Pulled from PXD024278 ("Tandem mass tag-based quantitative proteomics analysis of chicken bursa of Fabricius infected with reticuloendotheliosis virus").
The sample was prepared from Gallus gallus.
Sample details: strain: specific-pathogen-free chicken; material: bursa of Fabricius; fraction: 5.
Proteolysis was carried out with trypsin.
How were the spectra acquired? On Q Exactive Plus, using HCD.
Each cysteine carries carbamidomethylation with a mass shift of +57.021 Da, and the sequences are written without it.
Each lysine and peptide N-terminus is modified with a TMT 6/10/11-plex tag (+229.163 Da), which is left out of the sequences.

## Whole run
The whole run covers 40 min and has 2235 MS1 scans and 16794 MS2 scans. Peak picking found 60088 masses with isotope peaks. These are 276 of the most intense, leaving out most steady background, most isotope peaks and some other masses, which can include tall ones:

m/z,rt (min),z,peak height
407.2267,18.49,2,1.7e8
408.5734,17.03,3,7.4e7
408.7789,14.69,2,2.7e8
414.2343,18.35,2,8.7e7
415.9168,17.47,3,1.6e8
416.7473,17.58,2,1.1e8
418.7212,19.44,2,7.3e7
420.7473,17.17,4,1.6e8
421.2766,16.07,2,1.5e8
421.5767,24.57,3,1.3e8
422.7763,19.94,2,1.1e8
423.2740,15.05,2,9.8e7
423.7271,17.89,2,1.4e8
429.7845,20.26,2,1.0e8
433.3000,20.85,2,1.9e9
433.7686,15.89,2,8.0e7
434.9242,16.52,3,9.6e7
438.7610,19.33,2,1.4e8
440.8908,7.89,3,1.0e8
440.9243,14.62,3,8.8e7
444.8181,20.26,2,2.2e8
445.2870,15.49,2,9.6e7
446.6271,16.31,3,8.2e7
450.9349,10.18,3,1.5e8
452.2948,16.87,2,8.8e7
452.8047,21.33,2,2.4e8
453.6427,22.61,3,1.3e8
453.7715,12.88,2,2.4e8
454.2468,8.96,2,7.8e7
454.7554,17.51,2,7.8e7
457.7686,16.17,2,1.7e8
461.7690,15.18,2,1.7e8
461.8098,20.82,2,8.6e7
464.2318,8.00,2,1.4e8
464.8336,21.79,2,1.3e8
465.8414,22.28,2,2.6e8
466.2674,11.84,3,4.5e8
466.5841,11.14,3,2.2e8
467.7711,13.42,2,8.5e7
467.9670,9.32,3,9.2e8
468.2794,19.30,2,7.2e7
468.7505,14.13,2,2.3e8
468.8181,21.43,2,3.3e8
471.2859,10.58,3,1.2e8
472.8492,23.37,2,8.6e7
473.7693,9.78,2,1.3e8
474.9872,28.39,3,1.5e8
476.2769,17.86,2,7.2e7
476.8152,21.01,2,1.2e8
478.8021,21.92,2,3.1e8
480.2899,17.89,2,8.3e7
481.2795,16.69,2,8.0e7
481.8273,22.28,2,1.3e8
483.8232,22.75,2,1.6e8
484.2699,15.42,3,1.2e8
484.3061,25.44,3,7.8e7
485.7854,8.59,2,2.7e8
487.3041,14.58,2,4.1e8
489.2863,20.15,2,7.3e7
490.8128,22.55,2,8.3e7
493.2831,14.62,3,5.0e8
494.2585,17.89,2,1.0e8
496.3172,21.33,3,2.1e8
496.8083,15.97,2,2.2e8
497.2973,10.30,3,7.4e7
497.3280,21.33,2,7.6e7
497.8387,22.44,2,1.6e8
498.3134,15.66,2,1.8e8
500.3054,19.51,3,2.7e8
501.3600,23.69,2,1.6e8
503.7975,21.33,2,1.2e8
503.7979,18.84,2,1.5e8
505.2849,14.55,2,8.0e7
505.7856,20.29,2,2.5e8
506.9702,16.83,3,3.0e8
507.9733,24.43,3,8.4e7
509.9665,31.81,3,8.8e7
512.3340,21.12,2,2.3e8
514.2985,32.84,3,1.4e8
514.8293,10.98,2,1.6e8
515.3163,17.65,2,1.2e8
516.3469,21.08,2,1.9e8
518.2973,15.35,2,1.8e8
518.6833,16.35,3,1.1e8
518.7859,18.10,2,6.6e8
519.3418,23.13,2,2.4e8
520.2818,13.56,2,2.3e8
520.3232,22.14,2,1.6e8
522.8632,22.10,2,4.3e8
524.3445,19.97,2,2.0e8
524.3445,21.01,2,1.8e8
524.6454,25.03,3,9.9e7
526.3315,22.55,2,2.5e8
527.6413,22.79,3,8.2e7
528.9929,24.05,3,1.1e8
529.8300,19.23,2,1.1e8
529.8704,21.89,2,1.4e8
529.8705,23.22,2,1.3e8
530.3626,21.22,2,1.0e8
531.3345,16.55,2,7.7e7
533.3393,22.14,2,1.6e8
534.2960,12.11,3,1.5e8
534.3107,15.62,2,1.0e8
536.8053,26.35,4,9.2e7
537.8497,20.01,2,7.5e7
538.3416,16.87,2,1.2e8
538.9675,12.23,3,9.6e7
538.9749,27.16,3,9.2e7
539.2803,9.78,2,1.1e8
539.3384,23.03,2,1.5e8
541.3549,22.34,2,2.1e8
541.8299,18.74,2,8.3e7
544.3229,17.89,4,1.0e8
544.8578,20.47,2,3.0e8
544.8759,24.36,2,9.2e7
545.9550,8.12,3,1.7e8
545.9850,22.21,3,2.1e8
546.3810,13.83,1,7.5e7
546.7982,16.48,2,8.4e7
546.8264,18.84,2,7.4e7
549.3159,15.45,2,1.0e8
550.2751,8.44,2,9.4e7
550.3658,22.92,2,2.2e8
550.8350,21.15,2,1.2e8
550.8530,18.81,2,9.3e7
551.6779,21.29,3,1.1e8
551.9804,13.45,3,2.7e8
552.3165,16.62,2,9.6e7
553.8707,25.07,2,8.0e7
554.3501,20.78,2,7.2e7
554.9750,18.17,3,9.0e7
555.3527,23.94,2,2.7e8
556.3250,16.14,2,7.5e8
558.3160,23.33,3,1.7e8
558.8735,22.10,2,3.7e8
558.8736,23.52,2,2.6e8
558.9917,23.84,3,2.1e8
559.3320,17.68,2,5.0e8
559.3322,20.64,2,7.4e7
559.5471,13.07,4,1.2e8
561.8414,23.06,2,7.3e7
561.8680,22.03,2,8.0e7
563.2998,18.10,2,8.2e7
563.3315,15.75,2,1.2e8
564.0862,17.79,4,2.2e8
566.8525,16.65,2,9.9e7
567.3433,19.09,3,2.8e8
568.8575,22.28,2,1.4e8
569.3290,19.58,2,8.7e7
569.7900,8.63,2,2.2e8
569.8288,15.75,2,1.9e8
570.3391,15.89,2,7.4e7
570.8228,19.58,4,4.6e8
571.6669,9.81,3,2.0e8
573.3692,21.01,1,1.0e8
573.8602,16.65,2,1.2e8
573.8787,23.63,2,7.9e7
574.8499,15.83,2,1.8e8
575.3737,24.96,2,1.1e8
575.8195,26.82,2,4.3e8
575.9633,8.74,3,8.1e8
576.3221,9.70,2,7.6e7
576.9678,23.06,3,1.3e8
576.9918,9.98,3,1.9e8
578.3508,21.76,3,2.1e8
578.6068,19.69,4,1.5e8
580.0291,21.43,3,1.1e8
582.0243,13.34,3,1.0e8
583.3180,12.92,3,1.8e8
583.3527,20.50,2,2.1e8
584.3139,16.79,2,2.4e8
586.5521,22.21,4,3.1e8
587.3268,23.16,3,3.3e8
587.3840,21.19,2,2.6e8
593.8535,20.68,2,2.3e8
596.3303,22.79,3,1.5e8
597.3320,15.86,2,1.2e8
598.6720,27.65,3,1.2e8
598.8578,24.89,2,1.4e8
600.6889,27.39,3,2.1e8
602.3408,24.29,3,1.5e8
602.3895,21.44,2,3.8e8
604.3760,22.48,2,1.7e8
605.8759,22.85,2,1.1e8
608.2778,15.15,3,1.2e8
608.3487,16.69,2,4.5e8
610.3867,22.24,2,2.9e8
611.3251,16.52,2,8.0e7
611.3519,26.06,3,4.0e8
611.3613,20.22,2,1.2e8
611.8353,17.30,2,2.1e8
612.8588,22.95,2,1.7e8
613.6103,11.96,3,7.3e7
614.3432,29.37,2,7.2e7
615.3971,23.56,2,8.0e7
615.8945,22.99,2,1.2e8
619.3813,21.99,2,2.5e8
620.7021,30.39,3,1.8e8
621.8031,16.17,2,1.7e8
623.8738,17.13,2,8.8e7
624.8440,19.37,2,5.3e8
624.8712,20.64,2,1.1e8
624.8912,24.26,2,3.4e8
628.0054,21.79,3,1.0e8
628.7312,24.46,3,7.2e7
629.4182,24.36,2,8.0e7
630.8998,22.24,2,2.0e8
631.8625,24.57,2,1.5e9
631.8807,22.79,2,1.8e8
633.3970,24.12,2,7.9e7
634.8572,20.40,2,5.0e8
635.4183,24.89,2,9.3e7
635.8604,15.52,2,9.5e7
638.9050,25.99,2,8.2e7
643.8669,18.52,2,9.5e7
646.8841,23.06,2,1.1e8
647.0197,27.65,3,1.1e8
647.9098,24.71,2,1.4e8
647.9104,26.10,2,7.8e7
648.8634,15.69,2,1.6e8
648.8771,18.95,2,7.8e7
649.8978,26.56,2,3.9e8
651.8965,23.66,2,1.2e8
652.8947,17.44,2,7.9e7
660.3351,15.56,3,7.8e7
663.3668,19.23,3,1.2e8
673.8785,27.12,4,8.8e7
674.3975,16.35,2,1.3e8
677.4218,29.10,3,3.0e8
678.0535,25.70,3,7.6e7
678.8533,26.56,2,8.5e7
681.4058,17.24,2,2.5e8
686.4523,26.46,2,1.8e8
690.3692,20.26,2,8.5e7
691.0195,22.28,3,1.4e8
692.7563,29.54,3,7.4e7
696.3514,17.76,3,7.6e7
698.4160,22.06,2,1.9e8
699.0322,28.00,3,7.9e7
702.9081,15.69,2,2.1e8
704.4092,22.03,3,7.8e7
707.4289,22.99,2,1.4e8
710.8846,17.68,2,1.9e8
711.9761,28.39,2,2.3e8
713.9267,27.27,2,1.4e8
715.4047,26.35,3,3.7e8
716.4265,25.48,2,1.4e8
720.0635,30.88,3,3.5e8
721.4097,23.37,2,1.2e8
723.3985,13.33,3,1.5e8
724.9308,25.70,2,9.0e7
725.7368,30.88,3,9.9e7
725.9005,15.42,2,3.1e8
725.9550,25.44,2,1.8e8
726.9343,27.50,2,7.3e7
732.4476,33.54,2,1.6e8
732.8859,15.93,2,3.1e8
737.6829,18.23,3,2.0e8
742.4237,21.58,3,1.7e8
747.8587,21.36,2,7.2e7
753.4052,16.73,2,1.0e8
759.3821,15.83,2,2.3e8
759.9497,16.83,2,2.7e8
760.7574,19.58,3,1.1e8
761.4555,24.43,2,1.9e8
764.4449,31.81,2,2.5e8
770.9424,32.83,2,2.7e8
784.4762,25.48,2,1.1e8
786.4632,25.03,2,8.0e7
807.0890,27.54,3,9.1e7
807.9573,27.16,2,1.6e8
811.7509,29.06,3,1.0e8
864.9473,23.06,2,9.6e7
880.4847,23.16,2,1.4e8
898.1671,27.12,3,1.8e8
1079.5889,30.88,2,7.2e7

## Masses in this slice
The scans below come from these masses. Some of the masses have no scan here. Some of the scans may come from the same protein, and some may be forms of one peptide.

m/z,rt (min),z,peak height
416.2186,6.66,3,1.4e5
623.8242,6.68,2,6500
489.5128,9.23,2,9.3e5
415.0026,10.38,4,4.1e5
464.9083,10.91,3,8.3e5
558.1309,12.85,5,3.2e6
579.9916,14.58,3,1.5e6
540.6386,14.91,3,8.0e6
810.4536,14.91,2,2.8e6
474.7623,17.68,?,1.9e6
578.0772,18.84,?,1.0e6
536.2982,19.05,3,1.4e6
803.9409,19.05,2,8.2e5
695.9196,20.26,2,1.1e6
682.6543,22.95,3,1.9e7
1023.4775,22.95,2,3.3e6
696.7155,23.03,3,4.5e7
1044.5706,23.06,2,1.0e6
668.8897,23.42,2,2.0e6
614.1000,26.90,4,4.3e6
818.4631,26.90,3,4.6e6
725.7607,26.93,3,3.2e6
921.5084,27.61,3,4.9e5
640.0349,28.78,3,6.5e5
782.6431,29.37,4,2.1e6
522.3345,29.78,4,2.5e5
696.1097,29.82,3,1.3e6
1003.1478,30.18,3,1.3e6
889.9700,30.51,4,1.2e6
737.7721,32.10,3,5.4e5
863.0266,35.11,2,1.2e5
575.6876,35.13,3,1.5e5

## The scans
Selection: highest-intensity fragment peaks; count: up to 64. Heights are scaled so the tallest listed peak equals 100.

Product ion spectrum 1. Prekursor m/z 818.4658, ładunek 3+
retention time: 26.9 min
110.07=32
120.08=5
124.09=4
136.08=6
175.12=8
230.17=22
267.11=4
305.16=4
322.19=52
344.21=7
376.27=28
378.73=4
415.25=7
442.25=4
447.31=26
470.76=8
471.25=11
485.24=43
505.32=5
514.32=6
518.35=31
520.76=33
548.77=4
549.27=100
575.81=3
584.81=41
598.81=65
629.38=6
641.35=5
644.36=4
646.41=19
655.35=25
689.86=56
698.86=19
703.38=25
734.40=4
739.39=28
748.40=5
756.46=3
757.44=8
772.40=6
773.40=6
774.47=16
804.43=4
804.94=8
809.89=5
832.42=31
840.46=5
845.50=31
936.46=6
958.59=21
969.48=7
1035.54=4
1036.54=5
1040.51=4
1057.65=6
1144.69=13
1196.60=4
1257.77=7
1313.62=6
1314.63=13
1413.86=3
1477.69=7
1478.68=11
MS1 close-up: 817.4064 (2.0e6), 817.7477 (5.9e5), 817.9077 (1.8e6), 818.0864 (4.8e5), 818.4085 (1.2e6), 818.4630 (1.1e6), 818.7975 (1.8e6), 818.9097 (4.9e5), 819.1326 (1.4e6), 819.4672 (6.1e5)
Suggested sequence: GTLSDEHAGVISVLAQQAAK [0.99]
From: Ragulator complex protein LAMTOR5 (LAMTOR5, A0A8V1A8Q0)
Annotated peaks:
549.27,b_9^2
598.81,b_10^2
689.86,b_12-18^2
485.24,b_7^2
520.76,b_8^2
110.07,imm H
845.50,y_6
518.35,y_3
832.42,b_6
376.27,y_1
739.39,b_13-18^2
447.31,y_2
703.38,b_5
655.35,b_11^2
230.17,whole tag
958.59,y_7
646.41,y_4
698.86,b_12^2
774.47,y_5
1144.69,y_9
757.44,y_5-17
804.94,b_14^2
969.48,b_7
1257.77,y_10
1057.65,y_8
748.40,b_13^2
840.46,b_15^2
1040.51,b_8
267.11,internal-EH
804.43,a_6
1196.60,b_10
1413.86,y_12

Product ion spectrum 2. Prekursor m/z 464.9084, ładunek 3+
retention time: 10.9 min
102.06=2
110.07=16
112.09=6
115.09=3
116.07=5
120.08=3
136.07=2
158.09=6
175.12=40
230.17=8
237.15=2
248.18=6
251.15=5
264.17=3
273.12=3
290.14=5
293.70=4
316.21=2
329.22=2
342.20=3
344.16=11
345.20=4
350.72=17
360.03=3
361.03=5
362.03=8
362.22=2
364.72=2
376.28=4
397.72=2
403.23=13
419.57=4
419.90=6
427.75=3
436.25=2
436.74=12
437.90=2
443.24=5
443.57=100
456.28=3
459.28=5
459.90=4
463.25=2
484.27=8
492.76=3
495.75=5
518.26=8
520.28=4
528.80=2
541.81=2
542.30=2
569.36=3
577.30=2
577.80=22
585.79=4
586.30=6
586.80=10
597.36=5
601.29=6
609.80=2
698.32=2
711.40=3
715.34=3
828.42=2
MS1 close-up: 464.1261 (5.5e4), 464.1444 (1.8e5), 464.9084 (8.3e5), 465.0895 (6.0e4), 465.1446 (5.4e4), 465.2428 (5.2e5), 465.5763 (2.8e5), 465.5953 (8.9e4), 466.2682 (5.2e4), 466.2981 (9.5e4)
Suggested sequence: DRLNM[+15.9949]DLDR [0.99]
From: Wings apart-like protein homolog (WAPL, A0A8V0Y6K3)
Annotated peaks:
443.57,precursor-64^3
175.12,y_1
403.23,y_3
484.27,b_2-17
230.17,whole tag
518.26,y_4
601.29,b_8-17^2
158.09,y_1-17
112.09,imm R-17
597.36,b_3-17
290.14,y_2
495.75,b_6^2
251.15,b_2^2
345.20,b_1
715.34,y_6-64
273.12,y_2-17
711.40,b_4-17
609.80,b_8^2
828.42,y_7-64
364.72,b_4^2

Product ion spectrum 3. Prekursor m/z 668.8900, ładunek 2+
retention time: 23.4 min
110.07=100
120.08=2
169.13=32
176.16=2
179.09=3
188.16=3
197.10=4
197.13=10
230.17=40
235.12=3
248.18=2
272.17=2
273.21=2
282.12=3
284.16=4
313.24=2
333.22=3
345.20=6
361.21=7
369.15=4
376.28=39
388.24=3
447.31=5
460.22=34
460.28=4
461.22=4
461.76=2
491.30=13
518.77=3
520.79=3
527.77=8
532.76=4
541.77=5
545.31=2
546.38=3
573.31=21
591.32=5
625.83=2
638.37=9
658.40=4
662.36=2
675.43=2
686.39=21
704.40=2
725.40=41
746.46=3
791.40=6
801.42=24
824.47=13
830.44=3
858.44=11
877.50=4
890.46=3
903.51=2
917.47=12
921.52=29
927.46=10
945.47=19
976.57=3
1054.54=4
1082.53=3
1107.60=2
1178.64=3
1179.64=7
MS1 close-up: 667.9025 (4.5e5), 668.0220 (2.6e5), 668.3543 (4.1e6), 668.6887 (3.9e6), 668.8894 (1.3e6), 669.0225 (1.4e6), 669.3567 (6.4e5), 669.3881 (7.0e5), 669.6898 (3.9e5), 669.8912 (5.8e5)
Suggested sequence: MVMAEVAK [0.99]
From: 1-acyl-sn-glycerol-3-phosphate acyltransferase (AGPAT2, A0A8V1AKE3)
Annotated peaks:
230.17,whole tag
376.28,y_1
573.31,b_3-18
361.21,b_1
791.40,b_5
447.31,y_2
591.32,b_3
877.50,y_6
460.28,b_2
658.40,y_4-17
976.57,y_7
746.46,y_5
546.38,y_3
333.22,a_1
890.46,b_6
662.36,b_4
675.43,y_4

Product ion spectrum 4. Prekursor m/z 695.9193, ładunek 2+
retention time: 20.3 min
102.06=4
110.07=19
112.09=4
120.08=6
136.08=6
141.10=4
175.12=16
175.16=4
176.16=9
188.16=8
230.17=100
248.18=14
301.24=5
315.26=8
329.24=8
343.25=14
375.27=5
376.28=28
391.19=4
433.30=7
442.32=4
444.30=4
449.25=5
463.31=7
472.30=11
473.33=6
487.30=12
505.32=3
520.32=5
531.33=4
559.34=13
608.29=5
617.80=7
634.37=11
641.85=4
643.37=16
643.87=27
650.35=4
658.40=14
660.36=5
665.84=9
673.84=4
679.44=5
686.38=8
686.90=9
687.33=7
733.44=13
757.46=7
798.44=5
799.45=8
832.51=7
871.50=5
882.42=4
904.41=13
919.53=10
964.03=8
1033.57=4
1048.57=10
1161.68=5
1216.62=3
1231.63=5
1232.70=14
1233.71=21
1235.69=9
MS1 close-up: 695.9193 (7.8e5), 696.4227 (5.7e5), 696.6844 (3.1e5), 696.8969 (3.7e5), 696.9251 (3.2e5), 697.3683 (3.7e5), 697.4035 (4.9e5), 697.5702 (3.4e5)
Suggested sequence: LESVVNSGK [0.99]
From: Nuclear receptor coactivator 6 (NCOA6, A0A8V0ZRM6)
Annotated peaks:
230.17,whole tag
376.28,y_1
343.25,b_1
658.40,b_4
559.34,b_3
733.44,y_5
634.37,y_4
472.30,b_2
919.53,y_7
1048.57,y_8
315.26,a_1
757.46,b_5
433.30,y_2
832.51,y_6
520.32,y_3
871.50,b_6
102.06,imm E
444.30,a_2
531.33,a_3

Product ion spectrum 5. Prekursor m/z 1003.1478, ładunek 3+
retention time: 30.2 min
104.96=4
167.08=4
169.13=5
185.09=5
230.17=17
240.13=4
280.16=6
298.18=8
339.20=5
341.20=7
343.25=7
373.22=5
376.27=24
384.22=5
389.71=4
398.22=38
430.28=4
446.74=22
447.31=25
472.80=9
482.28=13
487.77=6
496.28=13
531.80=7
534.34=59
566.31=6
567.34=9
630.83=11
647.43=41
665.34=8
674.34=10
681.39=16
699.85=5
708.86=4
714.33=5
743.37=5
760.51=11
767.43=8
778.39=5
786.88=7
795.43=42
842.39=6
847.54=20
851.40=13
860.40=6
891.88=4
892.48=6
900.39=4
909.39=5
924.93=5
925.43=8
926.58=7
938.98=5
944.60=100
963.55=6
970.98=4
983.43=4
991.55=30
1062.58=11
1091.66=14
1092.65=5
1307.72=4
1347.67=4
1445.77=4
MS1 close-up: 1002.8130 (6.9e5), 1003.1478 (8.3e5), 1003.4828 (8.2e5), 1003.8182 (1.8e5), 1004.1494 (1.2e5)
Suggested sequence: unidentified

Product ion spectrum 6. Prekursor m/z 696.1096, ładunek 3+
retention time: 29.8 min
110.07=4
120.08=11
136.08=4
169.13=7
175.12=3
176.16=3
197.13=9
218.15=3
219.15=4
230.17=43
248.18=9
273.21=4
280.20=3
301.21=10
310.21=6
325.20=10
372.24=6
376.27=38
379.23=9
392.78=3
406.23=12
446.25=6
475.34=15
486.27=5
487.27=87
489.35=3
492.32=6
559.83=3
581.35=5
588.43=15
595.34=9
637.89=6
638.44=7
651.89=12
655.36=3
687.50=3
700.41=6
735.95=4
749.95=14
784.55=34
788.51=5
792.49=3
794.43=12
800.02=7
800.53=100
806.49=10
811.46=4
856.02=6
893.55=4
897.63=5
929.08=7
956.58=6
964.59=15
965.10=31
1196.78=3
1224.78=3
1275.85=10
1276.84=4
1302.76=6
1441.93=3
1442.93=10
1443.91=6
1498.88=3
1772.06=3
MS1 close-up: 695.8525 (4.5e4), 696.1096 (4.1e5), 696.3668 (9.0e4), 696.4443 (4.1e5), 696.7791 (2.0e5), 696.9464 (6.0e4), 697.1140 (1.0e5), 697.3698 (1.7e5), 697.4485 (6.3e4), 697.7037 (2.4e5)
Suggested sequence: AADPARPPLALPVIVK [0.99]
From: Gag polyprotein (A0A8V0XP52)
Annotated peaks:
800.53,y_13^2
487.27,b_3
230.17,whole tag
376.27,y_1
784.55,y_5
475.34,y_2
588.43,y_3
749.95,b_13^2
406.23,b_6^2
651.89,b_11^2
794.43,b_6-17
325.20,internal-PAR
806.49,b_14^2
1275.85,y_10
301.21,b_1
595.34,b_10^2
379.23,internal-PPLA
197.13,internal-PV
638.44,y_10^2
169.13,internal-PV-28
700.41,b_12^2
446.25,b_7-17^2
1302.76,b_11
310.21,internal-LPV
372.24,b_2
856.02,b_15^2
492.32,internal-PPLAL
897.63,y_6
811.46,b_6
273.21,a_1
893.55,y_15^2
687.50,y_4
392.78,y_5^2
559.83,b_9^2
1498.88,b_13
655.36,b_5

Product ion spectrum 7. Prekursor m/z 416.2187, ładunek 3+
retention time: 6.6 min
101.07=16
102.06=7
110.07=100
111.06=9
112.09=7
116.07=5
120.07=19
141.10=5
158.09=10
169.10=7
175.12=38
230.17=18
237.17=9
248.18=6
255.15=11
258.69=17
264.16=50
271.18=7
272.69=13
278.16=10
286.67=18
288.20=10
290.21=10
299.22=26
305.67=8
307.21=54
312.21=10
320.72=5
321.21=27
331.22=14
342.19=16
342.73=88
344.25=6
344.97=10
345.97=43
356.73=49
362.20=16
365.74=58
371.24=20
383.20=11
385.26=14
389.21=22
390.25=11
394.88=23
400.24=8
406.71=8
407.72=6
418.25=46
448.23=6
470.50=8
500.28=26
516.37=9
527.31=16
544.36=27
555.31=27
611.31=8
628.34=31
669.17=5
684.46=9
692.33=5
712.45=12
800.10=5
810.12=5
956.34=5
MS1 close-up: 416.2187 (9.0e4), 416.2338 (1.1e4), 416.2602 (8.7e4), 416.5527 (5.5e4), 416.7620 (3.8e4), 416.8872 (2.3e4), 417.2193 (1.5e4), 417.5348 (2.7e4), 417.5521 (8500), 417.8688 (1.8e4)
Suggested sequence: TSHQEM[+15.9949]IR [0.99]
From: Proteasome activator subunit 4 (PSME4, A0A8V0Z0G8)
Annotated peaks:
110.07,imm H
418.25,b_2
175.12,y_1
628.34,y_5-64
555.31,b_3
500.28,y_4-64
394.88,precursor-64^3
371.24,y_3-64
230.17,whole tag
101.07,imm Q
342.19,b_4^2
527.31,a_3
331.22,b_1
390.25,a_2
288.20,y_2
278.16,b_3^2
158.09,y_1-17
406.71,b_5^2
400.24,b_2-18
112.09,imm R-17
102.06,imm E
271.18,y_2-17

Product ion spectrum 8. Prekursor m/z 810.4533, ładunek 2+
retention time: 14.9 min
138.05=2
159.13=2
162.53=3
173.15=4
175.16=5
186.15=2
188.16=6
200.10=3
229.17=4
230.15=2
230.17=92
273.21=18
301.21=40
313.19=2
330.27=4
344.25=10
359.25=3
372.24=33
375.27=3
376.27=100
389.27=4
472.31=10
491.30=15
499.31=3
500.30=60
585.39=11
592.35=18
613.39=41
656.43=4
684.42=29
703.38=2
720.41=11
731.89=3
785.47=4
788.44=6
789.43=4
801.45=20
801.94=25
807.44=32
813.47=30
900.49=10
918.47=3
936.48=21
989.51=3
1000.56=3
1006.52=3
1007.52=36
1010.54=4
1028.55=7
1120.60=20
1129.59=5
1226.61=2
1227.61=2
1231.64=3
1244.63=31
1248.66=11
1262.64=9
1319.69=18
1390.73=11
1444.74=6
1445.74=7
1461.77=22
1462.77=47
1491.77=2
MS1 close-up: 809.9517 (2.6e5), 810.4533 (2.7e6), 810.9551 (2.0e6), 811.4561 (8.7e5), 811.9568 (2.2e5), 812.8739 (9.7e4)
Suggested sequence: AAQLAESQTDK [0.99]
From: Wings apart-like protein homolog (WAPL, A0A8V0Y6K3)
Annotated peaks:
376.27,y_1
230.17,whole tag
500.30,b_3
613.39,b_4
301.21,b_1
1007.52,y_7
372.24,b_2
807.44,y_5
1244.63,b_10
813.47,b_6
684.42,b_5
801.94,precursor-17^2
936.48,y_6
1120.60,y_8
801.45,precursor-18^2
592.35,y_3
273.21,a_1
1319.69,y_10
491.30,y_2
1248.66,y_9
585.39,a_4
720.41,y_4
472.31,a_3
900.49,b_7
344.25,a_2
1028.55,b_8
1129.59,b_9
1010.54,b_8-18
785.47,a_6
789.43,y_5-18
656.43,a_5
918.47,y_6-18
989.51,y_7-18
1231.64,y_9-17
1000.56,a_8
359.25,y_1-17
200.10,internal-AQ
313.19,internal-AQL
1227.61,b_10-17
703.38,y_4-17
1226.61,b_10-18

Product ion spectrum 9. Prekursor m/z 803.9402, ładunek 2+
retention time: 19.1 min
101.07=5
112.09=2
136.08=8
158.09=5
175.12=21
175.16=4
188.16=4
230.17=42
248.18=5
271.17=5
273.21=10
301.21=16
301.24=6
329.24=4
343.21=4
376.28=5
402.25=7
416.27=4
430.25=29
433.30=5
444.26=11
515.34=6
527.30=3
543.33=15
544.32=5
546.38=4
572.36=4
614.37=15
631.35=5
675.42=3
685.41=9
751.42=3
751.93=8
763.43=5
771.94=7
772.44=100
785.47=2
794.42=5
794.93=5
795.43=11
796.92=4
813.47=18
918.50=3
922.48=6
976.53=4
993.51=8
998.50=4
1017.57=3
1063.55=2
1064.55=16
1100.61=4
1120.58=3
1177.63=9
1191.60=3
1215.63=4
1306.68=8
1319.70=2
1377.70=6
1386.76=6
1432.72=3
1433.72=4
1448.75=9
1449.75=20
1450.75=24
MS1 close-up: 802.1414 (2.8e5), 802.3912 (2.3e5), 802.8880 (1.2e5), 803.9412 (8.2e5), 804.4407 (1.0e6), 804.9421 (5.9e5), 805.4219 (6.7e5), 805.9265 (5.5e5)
Suggested sequence: AQ[+0.9840]IAAQYSGAQLR [0.99]
From: Eukaryotic translation elongation factor 1 gamma (A0A8V0X0T8)
Annotated peaks:
230.17,whole tag
430.25,b_2
175.12,y_1
813.47,b_6
1064.55,y_10
301.21,b_1
543.33,b_3
614.37,b_4
795.43,precursor-17^2
273.21,a_1
685.41,b_5
1177.63,y_11
136.08,imm Y
993.51,y_9
1306.68,y_12
402.25,a_2
922.48,y_8
515.34,a_3
544.32,y_5
101.07,imm Q
158.09,y_1-17
794.42,y_7
794.93,precursor-18^2
271.17,y_2-17
631.35,y_6
416.27,y_3
976.53,b_7
1191.60,b_10
527.30,y_5-17
1120.58,b_9
1063.55,b_8
1319.70,b_11
785.47,a_6
112.09,imm R-17

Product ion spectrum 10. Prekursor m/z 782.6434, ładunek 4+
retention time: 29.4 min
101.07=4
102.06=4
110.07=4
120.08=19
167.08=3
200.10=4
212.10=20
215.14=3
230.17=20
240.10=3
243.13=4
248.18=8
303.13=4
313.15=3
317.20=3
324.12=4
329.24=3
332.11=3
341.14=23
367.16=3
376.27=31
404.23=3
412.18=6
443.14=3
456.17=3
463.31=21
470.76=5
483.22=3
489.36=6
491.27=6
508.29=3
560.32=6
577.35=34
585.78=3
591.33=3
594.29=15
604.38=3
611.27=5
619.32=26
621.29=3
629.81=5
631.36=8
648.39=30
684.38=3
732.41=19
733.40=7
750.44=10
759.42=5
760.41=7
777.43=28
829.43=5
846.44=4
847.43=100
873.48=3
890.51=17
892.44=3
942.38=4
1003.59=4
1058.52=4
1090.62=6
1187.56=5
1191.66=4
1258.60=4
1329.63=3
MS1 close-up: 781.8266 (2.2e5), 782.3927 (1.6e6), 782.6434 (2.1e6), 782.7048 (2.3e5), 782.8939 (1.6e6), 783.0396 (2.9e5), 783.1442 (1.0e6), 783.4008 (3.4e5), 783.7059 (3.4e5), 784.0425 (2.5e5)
Suggested sequence: SSSQLDPNEAAQSEDFTSLLEANSK at M+1 [0.99]
From: Wings apart-like protein homolog (WAPL, A0A8V0Y6K3)
Annotated peaks:
847.43,b_6
577.35,y_3
376.27,y_1
648.39,y_4
777.43,y_5
619.32,b_4
341.14,internal-PNE
463.31,y_2
230.17,whole tag
212.10,internal-PN
120.08,imm F
732.41,b_5
890.51,y_6
631.36,y_4-17
760.41,y_5-17
412.18,internal-PNEA
1090.62,y_8
491.27,b_3
560.32,y_3-17
759.42,y_5-18
611.27,internal-PNEAAQ
1187.56,b_9
829.43,b_6-18
102.06,imm E
1058.52,b_8
1258.60,b_10
243.13,internal-LE
1003.59,y_7
303.13,internal-SSQ
1191.66,y_9
101.07,imm Q
200.10,internal-AQ
591.33,a_4
1329.63,b_11
483.22,internal-PNEAA
456.17,internal-DPNE
317.20,b_1
873.48,y_6-17
404.23,b_2
215.14,internal-LE-28
332.11,internal-SED

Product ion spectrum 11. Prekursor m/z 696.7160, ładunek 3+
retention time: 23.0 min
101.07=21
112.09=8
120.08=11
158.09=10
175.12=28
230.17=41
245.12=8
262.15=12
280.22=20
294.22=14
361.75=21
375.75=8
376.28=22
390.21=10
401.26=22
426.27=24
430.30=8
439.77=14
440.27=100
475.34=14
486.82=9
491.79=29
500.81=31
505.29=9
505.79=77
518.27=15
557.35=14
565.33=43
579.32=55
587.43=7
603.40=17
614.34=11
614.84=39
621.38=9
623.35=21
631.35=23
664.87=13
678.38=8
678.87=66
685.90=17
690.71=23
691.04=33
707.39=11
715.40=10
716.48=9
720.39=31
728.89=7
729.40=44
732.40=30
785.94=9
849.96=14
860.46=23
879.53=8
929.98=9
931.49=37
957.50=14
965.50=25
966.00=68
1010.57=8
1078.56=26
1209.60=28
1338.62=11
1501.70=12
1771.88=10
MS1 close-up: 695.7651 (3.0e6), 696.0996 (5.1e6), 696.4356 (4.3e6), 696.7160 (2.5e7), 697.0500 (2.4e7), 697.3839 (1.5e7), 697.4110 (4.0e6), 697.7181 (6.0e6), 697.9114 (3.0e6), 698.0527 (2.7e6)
Suggested sequence: KYEMFAQTLQQSR [0.99]
From: Transitional endoplasmic reticulum ATPase (VCP, A0A8V0YHC8)
Annotated peaks:
440.27,b_3^2
505.79,b_4^2
678.87,b_7^2
579.32,b_5^2
729.40,b_8^2
230.17,whole tag
614.84,b_6^2
931.49,y_8
691.04,precursor-17^3
720.39,b_8-18^2
732.40,y_6
175.12,y_1
1209.60,y_10
1078.56,y_9
860.46,y_7
631.35,y_5
690.71,precursor-18^3
101.07,imm Q
518.27,y_4
849.96,b_10^2
294.22,b_1^2
1501.70,y_12
262.15,y_2
120.08,imm F
390.21,y_3
158.09,y_1-17
785.94,b_9^2
375.75,b_2^2
112.09,imm R-17
1010.57,b_4
245.12,y_2-17
879.53,b_3
587.43,b_1

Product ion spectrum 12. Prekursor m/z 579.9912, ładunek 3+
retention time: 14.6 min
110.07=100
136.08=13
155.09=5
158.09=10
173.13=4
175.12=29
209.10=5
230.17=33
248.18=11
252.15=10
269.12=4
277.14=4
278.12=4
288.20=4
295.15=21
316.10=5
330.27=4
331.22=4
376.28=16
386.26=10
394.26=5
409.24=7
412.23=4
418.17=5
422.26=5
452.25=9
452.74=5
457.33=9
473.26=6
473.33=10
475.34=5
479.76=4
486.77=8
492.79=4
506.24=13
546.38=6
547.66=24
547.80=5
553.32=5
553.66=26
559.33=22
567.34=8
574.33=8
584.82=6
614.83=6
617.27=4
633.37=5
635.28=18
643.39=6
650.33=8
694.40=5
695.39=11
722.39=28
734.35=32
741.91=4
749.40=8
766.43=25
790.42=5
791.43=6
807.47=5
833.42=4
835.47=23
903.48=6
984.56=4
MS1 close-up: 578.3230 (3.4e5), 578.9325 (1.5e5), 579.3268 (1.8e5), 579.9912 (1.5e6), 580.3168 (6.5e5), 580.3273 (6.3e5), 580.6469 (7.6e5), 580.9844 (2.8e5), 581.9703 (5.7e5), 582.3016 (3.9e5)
Suggested sequence: TVEYLHAQGVVHR [0.99]
From: a variant or close relative of Ribosomal protein S6 kinase 2 alpha (RPS6KA, P18652)
Annotated peaks:
110.07,imm H
230.17,whole tag
175.12,y_1
722.39,b_4
766.43,y_7
835.47,b_5
559.33,b_3
295.15,y_2-17
136.08,imm Y
695.39,y_6
158.09,y_1-17
452.25,y_8^2
567.34,y_5
486.77,b_6^2
749.40,y_7-17
903.48,y_8
614.83,b_9^2
694.40,a_4
807.47,a_5
209.10,internal-HA
331.22,b_1

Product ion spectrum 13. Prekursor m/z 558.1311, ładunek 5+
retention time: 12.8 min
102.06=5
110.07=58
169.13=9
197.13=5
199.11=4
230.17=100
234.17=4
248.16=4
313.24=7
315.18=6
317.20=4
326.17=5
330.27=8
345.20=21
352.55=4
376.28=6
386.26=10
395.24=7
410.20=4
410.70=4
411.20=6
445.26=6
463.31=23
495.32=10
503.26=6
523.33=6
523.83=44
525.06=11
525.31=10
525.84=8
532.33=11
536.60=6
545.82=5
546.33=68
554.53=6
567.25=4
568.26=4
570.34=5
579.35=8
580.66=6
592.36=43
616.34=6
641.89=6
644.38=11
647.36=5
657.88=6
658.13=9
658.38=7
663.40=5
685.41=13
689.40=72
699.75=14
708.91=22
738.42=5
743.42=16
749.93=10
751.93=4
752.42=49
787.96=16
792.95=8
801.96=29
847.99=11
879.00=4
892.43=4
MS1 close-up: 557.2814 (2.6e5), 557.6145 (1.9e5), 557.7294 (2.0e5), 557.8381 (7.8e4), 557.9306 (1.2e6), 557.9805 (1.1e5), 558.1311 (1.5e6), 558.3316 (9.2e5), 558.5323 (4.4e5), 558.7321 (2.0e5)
Suggested sequence: SQTTSKPVESVHKPESK at M+1 [0.99]
From: MICAL like 2 (MICALL2, A0A8V0ZAV0)
Annotated peaks:
230.17,whole tag
689.40,y_4
546.33,b_6^2
110.07,imm H
752.42,b_10^2
523.83,y_5^2
801.96,b_11^2
463.31,y_2
708.91,b_9^2
345.20,y_4^2
743.42,b_10-18^2
699.75,b_13^3
685.41,y_8^2
644.38,b_8^2
847.99,y_11^2
749.93,y_9^2
495.32,internal-HK
169.13,internal-PV-28
792.95,b_11-18^2
395.24,y_6^3
376.28,y_1
580.66,b_12^3
554.53,precursor-17^5
641.89,y_7^2
445.26,b_2
102.06,imm E
326.17,internal-PVE
197.13,internal-PV
317.20,b_1

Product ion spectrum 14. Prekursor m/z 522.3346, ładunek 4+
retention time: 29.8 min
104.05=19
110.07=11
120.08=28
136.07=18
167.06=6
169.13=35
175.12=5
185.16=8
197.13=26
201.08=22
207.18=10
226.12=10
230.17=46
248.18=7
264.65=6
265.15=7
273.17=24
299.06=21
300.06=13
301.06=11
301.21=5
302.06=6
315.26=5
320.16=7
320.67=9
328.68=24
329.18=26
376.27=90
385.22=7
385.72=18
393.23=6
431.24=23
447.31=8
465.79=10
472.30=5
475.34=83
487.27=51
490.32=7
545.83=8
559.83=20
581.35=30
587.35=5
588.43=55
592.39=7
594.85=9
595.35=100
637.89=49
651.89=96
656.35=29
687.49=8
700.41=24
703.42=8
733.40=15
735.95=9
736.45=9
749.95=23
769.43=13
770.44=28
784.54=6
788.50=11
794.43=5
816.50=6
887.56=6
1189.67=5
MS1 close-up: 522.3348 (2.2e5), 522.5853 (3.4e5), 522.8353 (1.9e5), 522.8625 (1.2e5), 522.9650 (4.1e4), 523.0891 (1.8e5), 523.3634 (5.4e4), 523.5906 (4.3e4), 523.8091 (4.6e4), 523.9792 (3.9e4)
Same neutral mass as scan 6, at another charge and at about the same time. Shared peaks include scan 6's b_11^2, b_12^2, b_13^2, y_1, y_2, y_3, y_4 and y_5.
Suggested sequence: AADPARPPLALPVIVK [0.99]
From: Gag polyprotein (A0A8V0XP52)
Annotated peaks:
595.35,b_10^2
651.89,b_11^2
376.27,y_1
475.34,y_2
588.43,y_3
487.27,b_3
230.17,whole tag
169.13,internal-PV-28
197.13,internal-PV
700.41,b_12^2
749.95,b_13^2
559.83,b_9^2
687.49,y_4
784.54,y_5
794.43,b_6-17
301.21,b_1

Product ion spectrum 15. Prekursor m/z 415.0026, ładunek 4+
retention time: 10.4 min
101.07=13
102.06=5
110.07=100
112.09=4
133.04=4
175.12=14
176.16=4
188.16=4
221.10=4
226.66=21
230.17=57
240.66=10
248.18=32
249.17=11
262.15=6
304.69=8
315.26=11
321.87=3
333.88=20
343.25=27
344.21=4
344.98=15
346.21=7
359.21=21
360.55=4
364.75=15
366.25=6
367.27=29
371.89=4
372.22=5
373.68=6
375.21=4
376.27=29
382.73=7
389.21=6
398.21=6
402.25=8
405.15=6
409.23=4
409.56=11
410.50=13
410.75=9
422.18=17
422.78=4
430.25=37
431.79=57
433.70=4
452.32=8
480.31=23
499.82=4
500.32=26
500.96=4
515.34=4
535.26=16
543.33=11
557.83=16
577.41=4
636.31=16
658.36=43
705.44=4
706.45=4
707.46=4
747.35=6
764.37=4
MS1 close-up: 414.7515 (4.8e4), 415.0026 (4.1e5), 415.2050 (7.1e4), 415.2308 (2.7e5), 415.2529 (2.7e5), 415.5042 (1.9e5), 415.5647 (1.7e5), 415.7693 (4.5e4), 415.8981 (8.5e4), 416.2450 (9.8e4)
Suggested sequence: EAIDHEKK [0.99]
From: Ribosomal protein S6 kinase 2 alpha (RPS6KA, P18652)
Annotated peaks:
110.07,imm H
431.79,y_3^2
230.17,whole tag
658.36,b_4
430.25,b_2
367.27,y_2^2
376.27,y_1
500.32,y_4^2
359.21,b_1
333.88,y_4^3
557.83,y_5^2
410.50,precursor-18^4
543.33,b_3
410.75,precursor-18^4 iso1
402.25,a_2
398.21,b_5^2
389.21,b_5-18^2
372.22,y_5^3
102.06,imm E
422.78,y_3-18^2
515.34,a_3
Looks chimeric with: LHQTLCSR, charge 3, m/z 415.23; its peaks: y_1 175.12, y_2 262.15, y_3 422.18, b_2 480.31, y_4 535.26, y_5 636.31, y_6 764.37

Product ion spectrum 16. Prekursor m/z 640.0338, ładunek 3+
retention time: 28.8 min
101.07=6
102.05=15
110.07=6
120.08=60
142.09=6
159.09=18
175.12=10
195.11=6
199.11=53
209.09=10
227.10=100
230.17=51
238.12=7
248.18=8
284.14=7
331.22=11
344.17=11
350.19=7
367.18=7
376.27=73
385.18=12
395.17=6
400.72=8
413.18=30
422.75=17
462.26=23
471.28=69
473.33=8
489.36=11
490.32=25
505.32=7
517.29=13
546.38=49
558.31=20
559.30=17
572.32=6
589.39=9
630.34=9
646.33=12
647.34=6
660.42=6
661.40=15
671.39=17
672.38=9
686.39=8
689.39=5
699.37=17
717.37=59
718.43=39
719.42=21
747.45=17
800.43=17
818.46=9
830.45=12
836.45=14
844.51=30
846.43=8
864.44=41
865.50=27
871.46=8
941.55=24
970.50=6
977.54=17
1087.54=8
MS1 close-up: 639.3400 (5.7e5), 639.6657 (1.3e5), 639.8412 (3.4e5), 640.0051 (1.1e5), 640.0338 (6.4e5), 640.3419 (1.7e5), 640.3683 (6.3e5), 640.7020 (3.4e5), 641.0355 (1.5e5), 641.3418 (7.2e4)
Suggested sequence: TMPASFLPPSAVNK [0.99]
From: Squalene monooxygenase (SQLE, A0A8V0XV04)
Annotated peaks:
376.27,y_1
471.28,y_7^2
120.08,imm F
717.37,b_5
230.17,whole tag
864.44,b_6
844.51,y_6
490.32,y_2
941.55,y_7
462.26,b_2
747.45,y_5
977.54,b_7
422.75,y_6^2
671.39,y_11-18^2
699.37,b_5-18
836.45,a_6
331.22,b_1
589.39,y_3
630.34,b_4
846.43,b_6-18
660.42,y_4
195.11,internal-PP

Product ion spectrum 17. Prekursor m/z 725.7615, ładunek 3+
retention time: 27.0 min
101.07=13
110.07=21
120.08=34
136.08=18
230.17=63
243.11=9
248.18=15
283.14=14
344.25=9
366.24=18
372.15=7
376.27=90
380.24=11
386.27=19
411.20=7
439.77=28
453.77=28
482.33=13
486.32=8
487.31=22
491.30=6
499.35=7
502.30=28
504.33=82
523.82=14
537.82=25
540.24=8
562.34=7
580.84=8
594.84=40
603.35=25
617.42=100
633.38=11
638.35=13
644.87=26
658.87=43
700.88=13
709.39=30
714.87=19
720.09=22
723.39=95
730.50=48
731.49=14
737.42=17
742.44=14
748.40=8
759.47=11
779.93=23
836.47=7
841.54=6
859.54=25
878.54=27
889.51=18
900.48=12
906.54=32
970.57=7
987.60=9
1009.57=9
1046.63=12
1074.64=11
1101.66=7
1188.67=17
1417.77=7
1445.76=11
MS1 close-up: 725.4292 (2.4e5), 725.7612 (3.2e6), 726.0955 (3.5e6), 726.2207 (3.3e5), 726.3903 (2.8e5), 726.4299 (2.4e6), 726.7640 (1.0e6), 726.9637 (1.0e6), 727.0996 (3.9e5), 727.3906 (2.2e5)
Suggested sequence: RIPYFPANQEILQK [0.99]
From: Adenylosuccinate synthetase isozyme 1 (ADSS1, A0A8V0Z059)
Annotated peaks:
617.42,y_3
723.39,b_10^2
376.27,y_1
504.33,y_2
230.17,whole tag
730.50,y_4
658.87,b_9^2
594.84,b_8^2
120.08,imm F
906.54,b_5
453.77,b_5^2
502.30,b_6^2
878.54,a_5
537.82,b_7^2
859.54,y_5
779.93,b_11^2
487.31,y_2-17
720.09,precursor-17^3
386.27,b_1
714.87,b_10-17^2
136.08,imm Y
889.51,b_5-17
1188.67,b_8
283.14,internal-PAN
742.44,b_4-17
482.33,b_2-17
101.07,imm Q
1046.63,a_7
1074.64,b_7
380.24,b_4^2
1445.76,b_10
759.47,b_4
243.11,internal-NQ
987.60,y_6
486.32,y_2-18
540.24,internal-PANQE
411.20,internal-PANQ
1417.77,a_10
836.47,b_12^2
499.35,b_2
372.15,internal-NQE
970.57,y_6-17
841.54,y_5-18
Looks chimeric with: GFGFVYFQNHDAADK, charge 3, m/z 725.37; its peaks: y_2 491.30, y_3 562.34, y_4 633.38, b_4 638.35, b_5 737.42, y_5 748.40, b_6 900.48

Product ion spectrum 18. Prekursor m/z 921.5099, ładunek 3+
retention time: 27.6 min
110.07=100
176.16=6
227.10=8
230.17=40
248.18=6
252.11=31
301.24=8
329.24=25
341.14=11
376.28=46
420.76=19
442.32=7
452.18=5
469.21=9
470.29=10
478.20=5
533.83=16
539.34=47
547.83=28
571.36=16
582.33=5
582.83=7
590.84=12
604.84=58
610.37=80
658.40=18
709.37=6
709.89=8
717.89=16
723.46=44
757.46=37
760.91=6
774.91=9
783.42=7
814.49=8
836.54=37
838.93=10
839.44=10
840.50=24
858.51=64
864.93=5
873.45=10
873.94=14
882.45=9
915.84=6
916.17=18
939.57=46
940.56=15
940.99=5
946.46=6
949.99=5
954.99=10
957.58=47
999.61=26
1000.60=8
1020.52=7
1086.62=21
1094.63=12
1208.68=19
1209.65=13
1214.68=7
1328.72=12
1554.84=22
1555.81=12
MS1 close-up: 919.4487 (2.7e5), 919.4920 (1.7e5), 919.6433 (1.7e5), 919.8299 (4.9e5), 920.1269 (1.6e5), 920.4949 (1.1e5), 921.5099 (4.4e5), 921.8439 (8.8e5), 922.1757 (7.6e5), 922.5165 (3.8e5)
Suggested sequence: VLESVTVHNPENQSYLIAYK [0.99]
From: Wings apart-like protein homolog (WAPL, A0A8V0Y6K3)
Annotated peaks:
110.07,imm H
610.37,y_3
858.51,b_6
604.84,b_9^2
957.58,b_7
539.34,y_2
376.28,y_1
939.57,b_7-18
723.46,y_4
230.17,whole tag
757.46,b_5
836.54,y_5
252.11,internal-HN
547.83,b_8^2
999.61,y_6
329.24,b_1
840.50,b_6-18
1554.84,y_11
1086.62,y_7
1208.68,b_9
658.40,b_4
916.17,precursor-17^3 iso1
717.89,b_11^2
571.36,b_3
873.94,b_14-17^2
1094.63,b_8
1328.72,y_9
341.14,internal-NPE
954.99,b_15-18^2
838.93,b_13^2
873.45,b_14-18^2
882.45,b_14^2
469.21,internal-PENQ
774.91,b_12^2
301.24,a_1
227.10,internal-PE
1214.68,y_8
1020.52,b_16^2
442.32,b_2
915.84,precursor-17^3
709.37,b_11-17^2

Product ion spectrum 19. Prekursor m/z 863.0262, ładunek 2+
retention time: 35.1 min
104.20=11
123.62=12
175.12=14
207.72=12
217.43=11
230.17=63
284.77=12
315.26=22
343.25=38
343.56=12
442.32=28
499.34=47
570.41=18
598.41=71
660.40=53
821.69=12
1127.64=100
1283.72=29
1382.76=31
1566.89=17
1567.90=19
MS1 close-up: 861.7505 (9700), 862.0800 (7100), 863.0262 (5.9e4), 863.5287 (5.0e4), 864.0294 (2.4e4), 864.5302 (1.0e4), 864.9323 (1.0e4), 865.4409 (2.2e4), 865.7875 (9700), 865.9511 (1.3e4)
Suggested sequence: LVGVPAALDIITTGR [0.90]
From: Peroxisomal bifunctional enzyme (EHHADH, A0A8V1A248)
Annotated peaks:
1127.64,y_11
598.41,b_4
230.17,whole tag
660.40,y_6
499.34,b_3
343.25,b_1
1283.72,y_13
442.32,b_2
315.26,a_1
570.41,a_4
175.12,y_1

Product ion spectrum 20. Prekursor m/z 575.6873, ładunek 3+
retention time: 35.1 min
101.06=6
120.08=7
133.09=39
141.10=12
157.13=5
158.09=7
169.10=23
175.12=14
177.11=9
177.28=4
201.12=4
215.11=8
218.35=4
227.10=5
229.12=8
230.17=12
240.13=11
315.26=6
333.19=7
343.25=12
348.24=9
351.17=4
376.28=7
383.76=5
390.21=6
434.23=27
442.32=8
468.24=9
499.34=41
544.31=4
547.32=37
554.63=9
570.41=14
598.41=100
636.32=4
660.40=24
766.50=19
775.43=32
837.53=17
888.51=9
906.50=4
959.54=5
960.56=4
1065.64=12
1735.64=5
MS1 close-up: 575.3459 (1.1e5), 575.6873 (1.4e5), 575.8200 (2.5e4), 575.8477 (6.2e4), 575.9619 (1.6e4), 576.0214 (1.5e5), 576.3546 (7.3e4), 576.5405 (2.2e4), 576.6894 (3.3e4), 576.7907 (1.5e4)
The same neutral mass as scan 19, in a different charge state and at about the same time. Shared peaks include that scan's b_1, b_2, b_3, b_4, y_1 and y_6.
Suggested sequence: LVGVPAALDIITTGR [0.99]
From: Peroxisomal bifunctional enzyme (EHHADH, A0A8V1A248)
Annotated peaks:
598.41,b_4
499.34,b_3
547.32,y_5
775.43,y_7
434.23,y_4
660.40,y_6
169.10,internal-PA
766.50,b_6
837.53,b_7
570.41,a_4
175.12,y_1
1065.64,b_9
230.17,whole tag
343.25,b_1
141.10,internal-PA-28
240.13,internal-PAA
888.51,y_8
468.24,internal-PAALD
229.12,internal-LD
442.32,b_2
215.11,y_2-17
333.19,y_3
158.09,y_1-17
315.26,a_1
201.12,internal-LD-28

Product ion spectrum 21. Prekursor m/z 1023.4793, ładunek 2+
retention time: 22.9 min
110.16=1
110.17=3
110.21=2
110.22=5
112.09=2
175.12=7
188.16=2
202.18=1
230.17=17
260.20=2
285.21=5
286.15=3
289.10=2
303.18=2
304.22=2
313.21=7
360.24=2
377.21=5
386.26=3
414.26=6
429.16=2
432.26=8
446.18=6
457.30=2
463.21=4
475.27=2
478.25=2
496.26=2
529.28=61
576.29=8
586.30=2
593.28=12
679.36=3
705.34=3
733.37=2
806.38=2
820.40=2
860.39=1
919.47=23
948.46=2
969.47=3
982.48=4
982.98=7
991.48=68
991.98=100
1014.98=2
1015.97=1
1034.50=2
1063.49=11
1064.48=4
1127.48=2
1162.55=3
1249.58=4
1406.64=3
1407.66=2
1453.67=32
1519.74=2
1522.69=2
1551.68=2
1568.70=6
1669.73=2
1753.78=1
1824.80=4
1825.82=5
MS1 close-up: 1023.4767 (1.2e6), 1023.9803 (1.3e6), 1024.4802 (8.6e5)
Suggested sequence: M[+15.9949]TN[+0.9840]GFSGADLTEICQR [0.99]
From: Transitional endoplasmic reticulum ATPase (VCP, A0A8V0YHC8)
Annotated peaks:
991.98,precursor-64^2 iso1
991.48,precursor-64^2
529.28,b_3-64
1453.67,y_13
919.47,y_7
230.17,whole tag
593.28,b_3
1063.49,b_9-64
576.29,y_4
175.12,y_1
1568.70,y_14
446.18,y_3-17
414.26,b_2-64
377.21,b_1
463.21,y_3
1249.58,y_11
1162.55,y_10
286.15,y_2-17
1127.48,b_9
1551.68,y_14-17
478.25,b_2
733.37,b_5-64
1669.73,y_15
303.18,y_2
112.09,imm R-17
806.38,y_6
1034.50,y_8
1519.74,b_13-64
820.40,b_6-64
948.46,b_8-64
586.30,b_4-64

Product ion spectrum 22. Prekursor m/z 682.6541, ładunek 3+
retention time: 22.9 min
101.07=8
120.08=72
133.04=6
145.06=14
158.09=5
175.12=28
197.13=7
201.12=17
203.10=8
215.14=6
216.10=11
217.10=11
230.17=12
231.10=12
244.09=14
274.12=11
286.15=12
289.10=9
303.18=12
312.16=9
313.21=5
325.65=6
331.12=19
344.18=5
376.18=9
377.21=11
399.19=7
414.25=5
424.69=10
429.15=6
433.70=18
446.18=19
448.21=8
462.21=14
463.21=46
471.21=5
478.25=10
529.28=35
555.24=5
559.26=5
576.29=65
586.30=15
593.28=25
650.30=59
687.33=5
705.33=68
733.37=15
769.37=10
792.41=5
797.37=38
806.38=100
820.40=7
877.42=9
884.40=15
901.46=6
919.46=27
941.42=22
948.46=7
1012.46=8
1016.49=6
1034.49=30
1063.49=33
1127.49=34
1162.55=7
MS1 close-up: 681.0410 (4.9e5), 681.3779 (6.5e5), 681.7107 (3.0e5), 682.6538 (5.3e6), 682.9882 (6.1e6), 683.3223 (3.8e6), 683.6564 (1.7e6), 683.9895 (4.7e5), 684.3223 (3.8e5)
The same neutral mass as scan 21, in a different charge state and at about the same time. Shared peaks include scan 21's y_1, y_2, y_3, y_4, y_6, y_7, y_8 and y_10.
Suggested sequence: M[+15.9949]TN[+0.9840]GFSGADLTEICQR [0.99]
From: Transitional endoplasmic reticulum ATPase (VCP, A0A8V0YHC8)
Annotated peaks:
806.38,y_6
120.08,imm F
705.33,y_5
576.29,y_4
650.30,b_4
463.21,y_3
797.37,b_5
529.28,b_3-64
1127.49,b_9
1063.49,b_9-64
1034.49,y_8
175.12,y_1
919.46,y_7
593.28,b_3
941.42,b_7
331.12,internal-SGAD
446.18,y_3-17
586.30,b_4-64
884.40,b_6
733.37,b_5-64
145.06,internal-SG
244.09,internal-GAD
303.18,y_2
286.15,y_2-17
231.10,internal-TE
230.17,whole tag
216.10,internal-SGA
377.21,b_1
769.37,a_5
478.25,b_2
289.10,internal-CQ
877.42,b_7-64
101.07,imm Q
1012.46,b_8
203.10,internal-TE-28
197.13,internal-LT-18
1162.55,y_10
820.40,b_6-64
948.46,b_8-64
133.04,imm C(cam)
1016.49,y_8-18
215.14,internal-LT
901.46,y_7-18
687.33,y_5-18
559.26,y_4-17
158.09,y_1-17
414.25,b_2-64
344.18,internal-LTE

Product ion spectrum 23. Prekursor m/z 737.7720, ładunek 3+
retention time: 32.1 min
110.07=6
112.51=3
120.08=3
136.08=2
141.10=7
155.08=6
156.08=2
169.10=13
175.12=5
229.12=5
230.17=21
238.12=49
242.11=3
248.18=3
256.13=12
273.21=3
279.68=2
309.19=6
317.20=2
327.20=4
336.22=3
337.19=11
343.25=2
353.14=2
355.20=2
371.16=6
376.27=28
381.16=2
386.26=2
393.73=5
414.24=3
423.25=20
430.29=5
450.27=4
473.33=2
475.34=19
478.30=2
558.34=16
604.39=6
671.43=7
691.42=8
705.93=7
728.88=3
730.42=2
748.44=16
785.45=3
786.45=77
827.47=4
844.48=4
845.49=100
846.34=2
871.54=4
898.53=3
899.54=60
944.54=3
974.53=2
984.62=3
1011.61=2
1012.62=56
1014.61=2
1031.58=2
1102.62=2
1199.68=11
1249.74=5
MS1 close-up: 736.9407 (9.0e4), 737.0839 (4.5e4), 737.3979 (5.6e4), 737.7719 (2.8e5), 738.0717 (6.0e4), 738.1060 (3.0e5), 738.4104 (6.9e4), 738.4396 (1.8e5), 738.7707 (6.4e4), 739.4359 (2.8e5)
Suggested sequence: SLQLDIIPASVPGSEVK [0.99]
From: non-specific serine/threonine protein kinase (TRIO, A0A8V0X8M1)
Annotated peaks:
845.49,y_6
786.45,b_5
899.54,b_6
1012.62,b_7
238.12,internal-PAS-18
376.27,y_1
230.17,whole tag
423.25,y_6^2
475.34,y_2
748.44,y_5
558.34,b_3
169.10,internal-PA
256.13,internal-PAS
1199.68,y_10
691.42,y_4
141.10,internal-PA-28
671.43,b_4
155.08,internal-PG
371.16,internal-PGSE
604.39,y_3
430.29,b_2
1249.74,b_10-18
229.12,internal-LD
871.54,a_6
827.47,y_14^2
414.24,y_6-18^2
242.11,internal-PGS
1031.58,y_8
317.20,b_1
355.20,internal-PASV
1102.62,y_9
730.42,y_5-18

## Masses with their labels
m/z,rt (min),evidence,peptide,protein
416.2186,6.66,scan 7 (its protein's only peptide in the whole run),TSHQEM[+15.9949]IR,PSME4 (rests on one peptide)
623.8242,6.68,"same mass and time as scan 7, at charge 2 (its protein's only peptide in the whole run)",TSHQEM[+15.9949]IR,PSME4 (rests on one peptide)
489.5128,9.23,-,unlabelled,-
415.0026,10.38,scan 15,EAIDHEKK,RPS6KA
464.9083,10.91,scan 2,DRLNM[+15.9949]DLDR,WAPL
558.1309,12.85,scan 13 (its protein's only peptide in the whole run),SQTTSKPVESVHKPESK at M+1,MICALL2 (rests on one peptide)
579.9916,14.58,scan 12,TVEYLHAQGVVHR,a variant or close relative of RPS6KA
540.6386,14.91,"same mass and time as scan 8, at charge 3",AAQLAESQTDK,WAPL
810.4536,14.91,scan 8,AAQLAESQTDK,WAPL
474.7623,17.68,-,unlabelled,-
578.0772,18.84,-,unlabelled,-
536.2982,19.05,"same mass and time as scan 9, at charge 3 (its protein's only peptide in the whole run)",AQ[+0.9840]IAAQYSGAQLR,Eukaryotic translation elongation factor 1 gamma (A0A8V0X0T8) (rests on one peptide)
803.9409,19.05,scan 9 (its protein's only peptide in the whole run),AQ[+0.9840]IAAQYSGAQLR,Eukaryotic translation elongation factor 1 gamma (A0A8V0X0T8) (rests on one peptide)
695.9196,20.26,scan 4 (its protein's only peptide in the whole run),LESVVNSGK,NCOA6 (rests on one peptide)
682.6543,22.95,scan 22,M[+15.9949]TN[+0.9840]GFSGADLTEICQR,VCP
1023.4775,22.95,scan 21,M[+15.9949]TN[+0.9840]GFSGADLTEICQR,VCP
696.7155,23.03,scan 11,KYEMFAQTLQQSR,VCP
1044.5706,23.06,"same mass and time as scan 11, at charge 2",KYEMFAQTLQQSR,VCP
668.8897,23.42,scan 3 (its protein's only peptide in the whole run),MVMAEVAK,AGPAT2 (rests on one peptide)
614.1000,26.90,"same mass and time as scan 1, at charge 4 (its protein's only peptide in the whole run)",GTLSDEHAGVISVLAQQAAK,LAMTOR5 (rests on one peptide)
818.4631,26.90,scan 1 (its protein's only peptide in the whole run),GTLSDEHAGVISVLAQQAAK,LAMTOR5 (rests on one peptide)
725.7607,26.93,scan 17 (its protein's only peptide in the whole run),RIPYFPANQEILQK,ADSS1 (rests on one peptide)
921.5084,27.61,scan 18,VLESVTVHNPENQSYLIAYK,WAPL
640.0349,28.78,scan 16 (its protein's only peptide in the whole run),TMPASFLPPSAVNK,SQLE (rests on one peptide)
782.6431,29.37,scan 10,SSSQLDPNEAAQSEDFTSLLEANSK at M+1,WAPL
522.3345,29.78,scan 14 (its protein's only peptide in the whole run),AADPARPPLALPVIVK,Gag polyprotein (A0A8V0XP52) (rests on one peptide)
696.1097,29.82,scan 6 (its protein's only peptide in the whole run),AADPARPPLALPVIVK,Gag polyprotein (A0A8V0XP52) (rests on one peptide)
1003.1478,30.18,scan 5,unlabelled,-
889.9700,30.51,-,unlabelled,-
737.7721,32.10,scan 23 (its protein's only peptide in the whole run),SLQLDIIPASVPGSEVK,TRIO (rests on one peptide)
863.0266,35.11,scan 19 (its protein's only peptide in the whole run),LVGVPAALDIITTGR,EHHADH (rests on one peptide)
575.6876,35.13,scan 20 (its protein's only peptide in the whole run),LVGVPAALDIITTGR,EHHADH (rests on one peptide)

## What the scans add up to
- Scans 2, 8, 10 and 18: 4 peptides of Wings apart-like protein homolog (WAPL, A0A8V0Y6K3). These scans cover residues 145-169, 790-798, 917-936 and 1105-1115 of its 1249 residues.
- Scans 11, 21 and 22: 2 peptides of Transitional endoplasmic reticulum ATPase (VCP, A0A8V0YHC8). These scans cover residues 722-737 and 798-810 of its 850 residues.
- Scans 12 and 15: 2 peptides of Ribosomal protein S6 kinase 2 alpha (RPS6KA, P18652) or of its close relatives.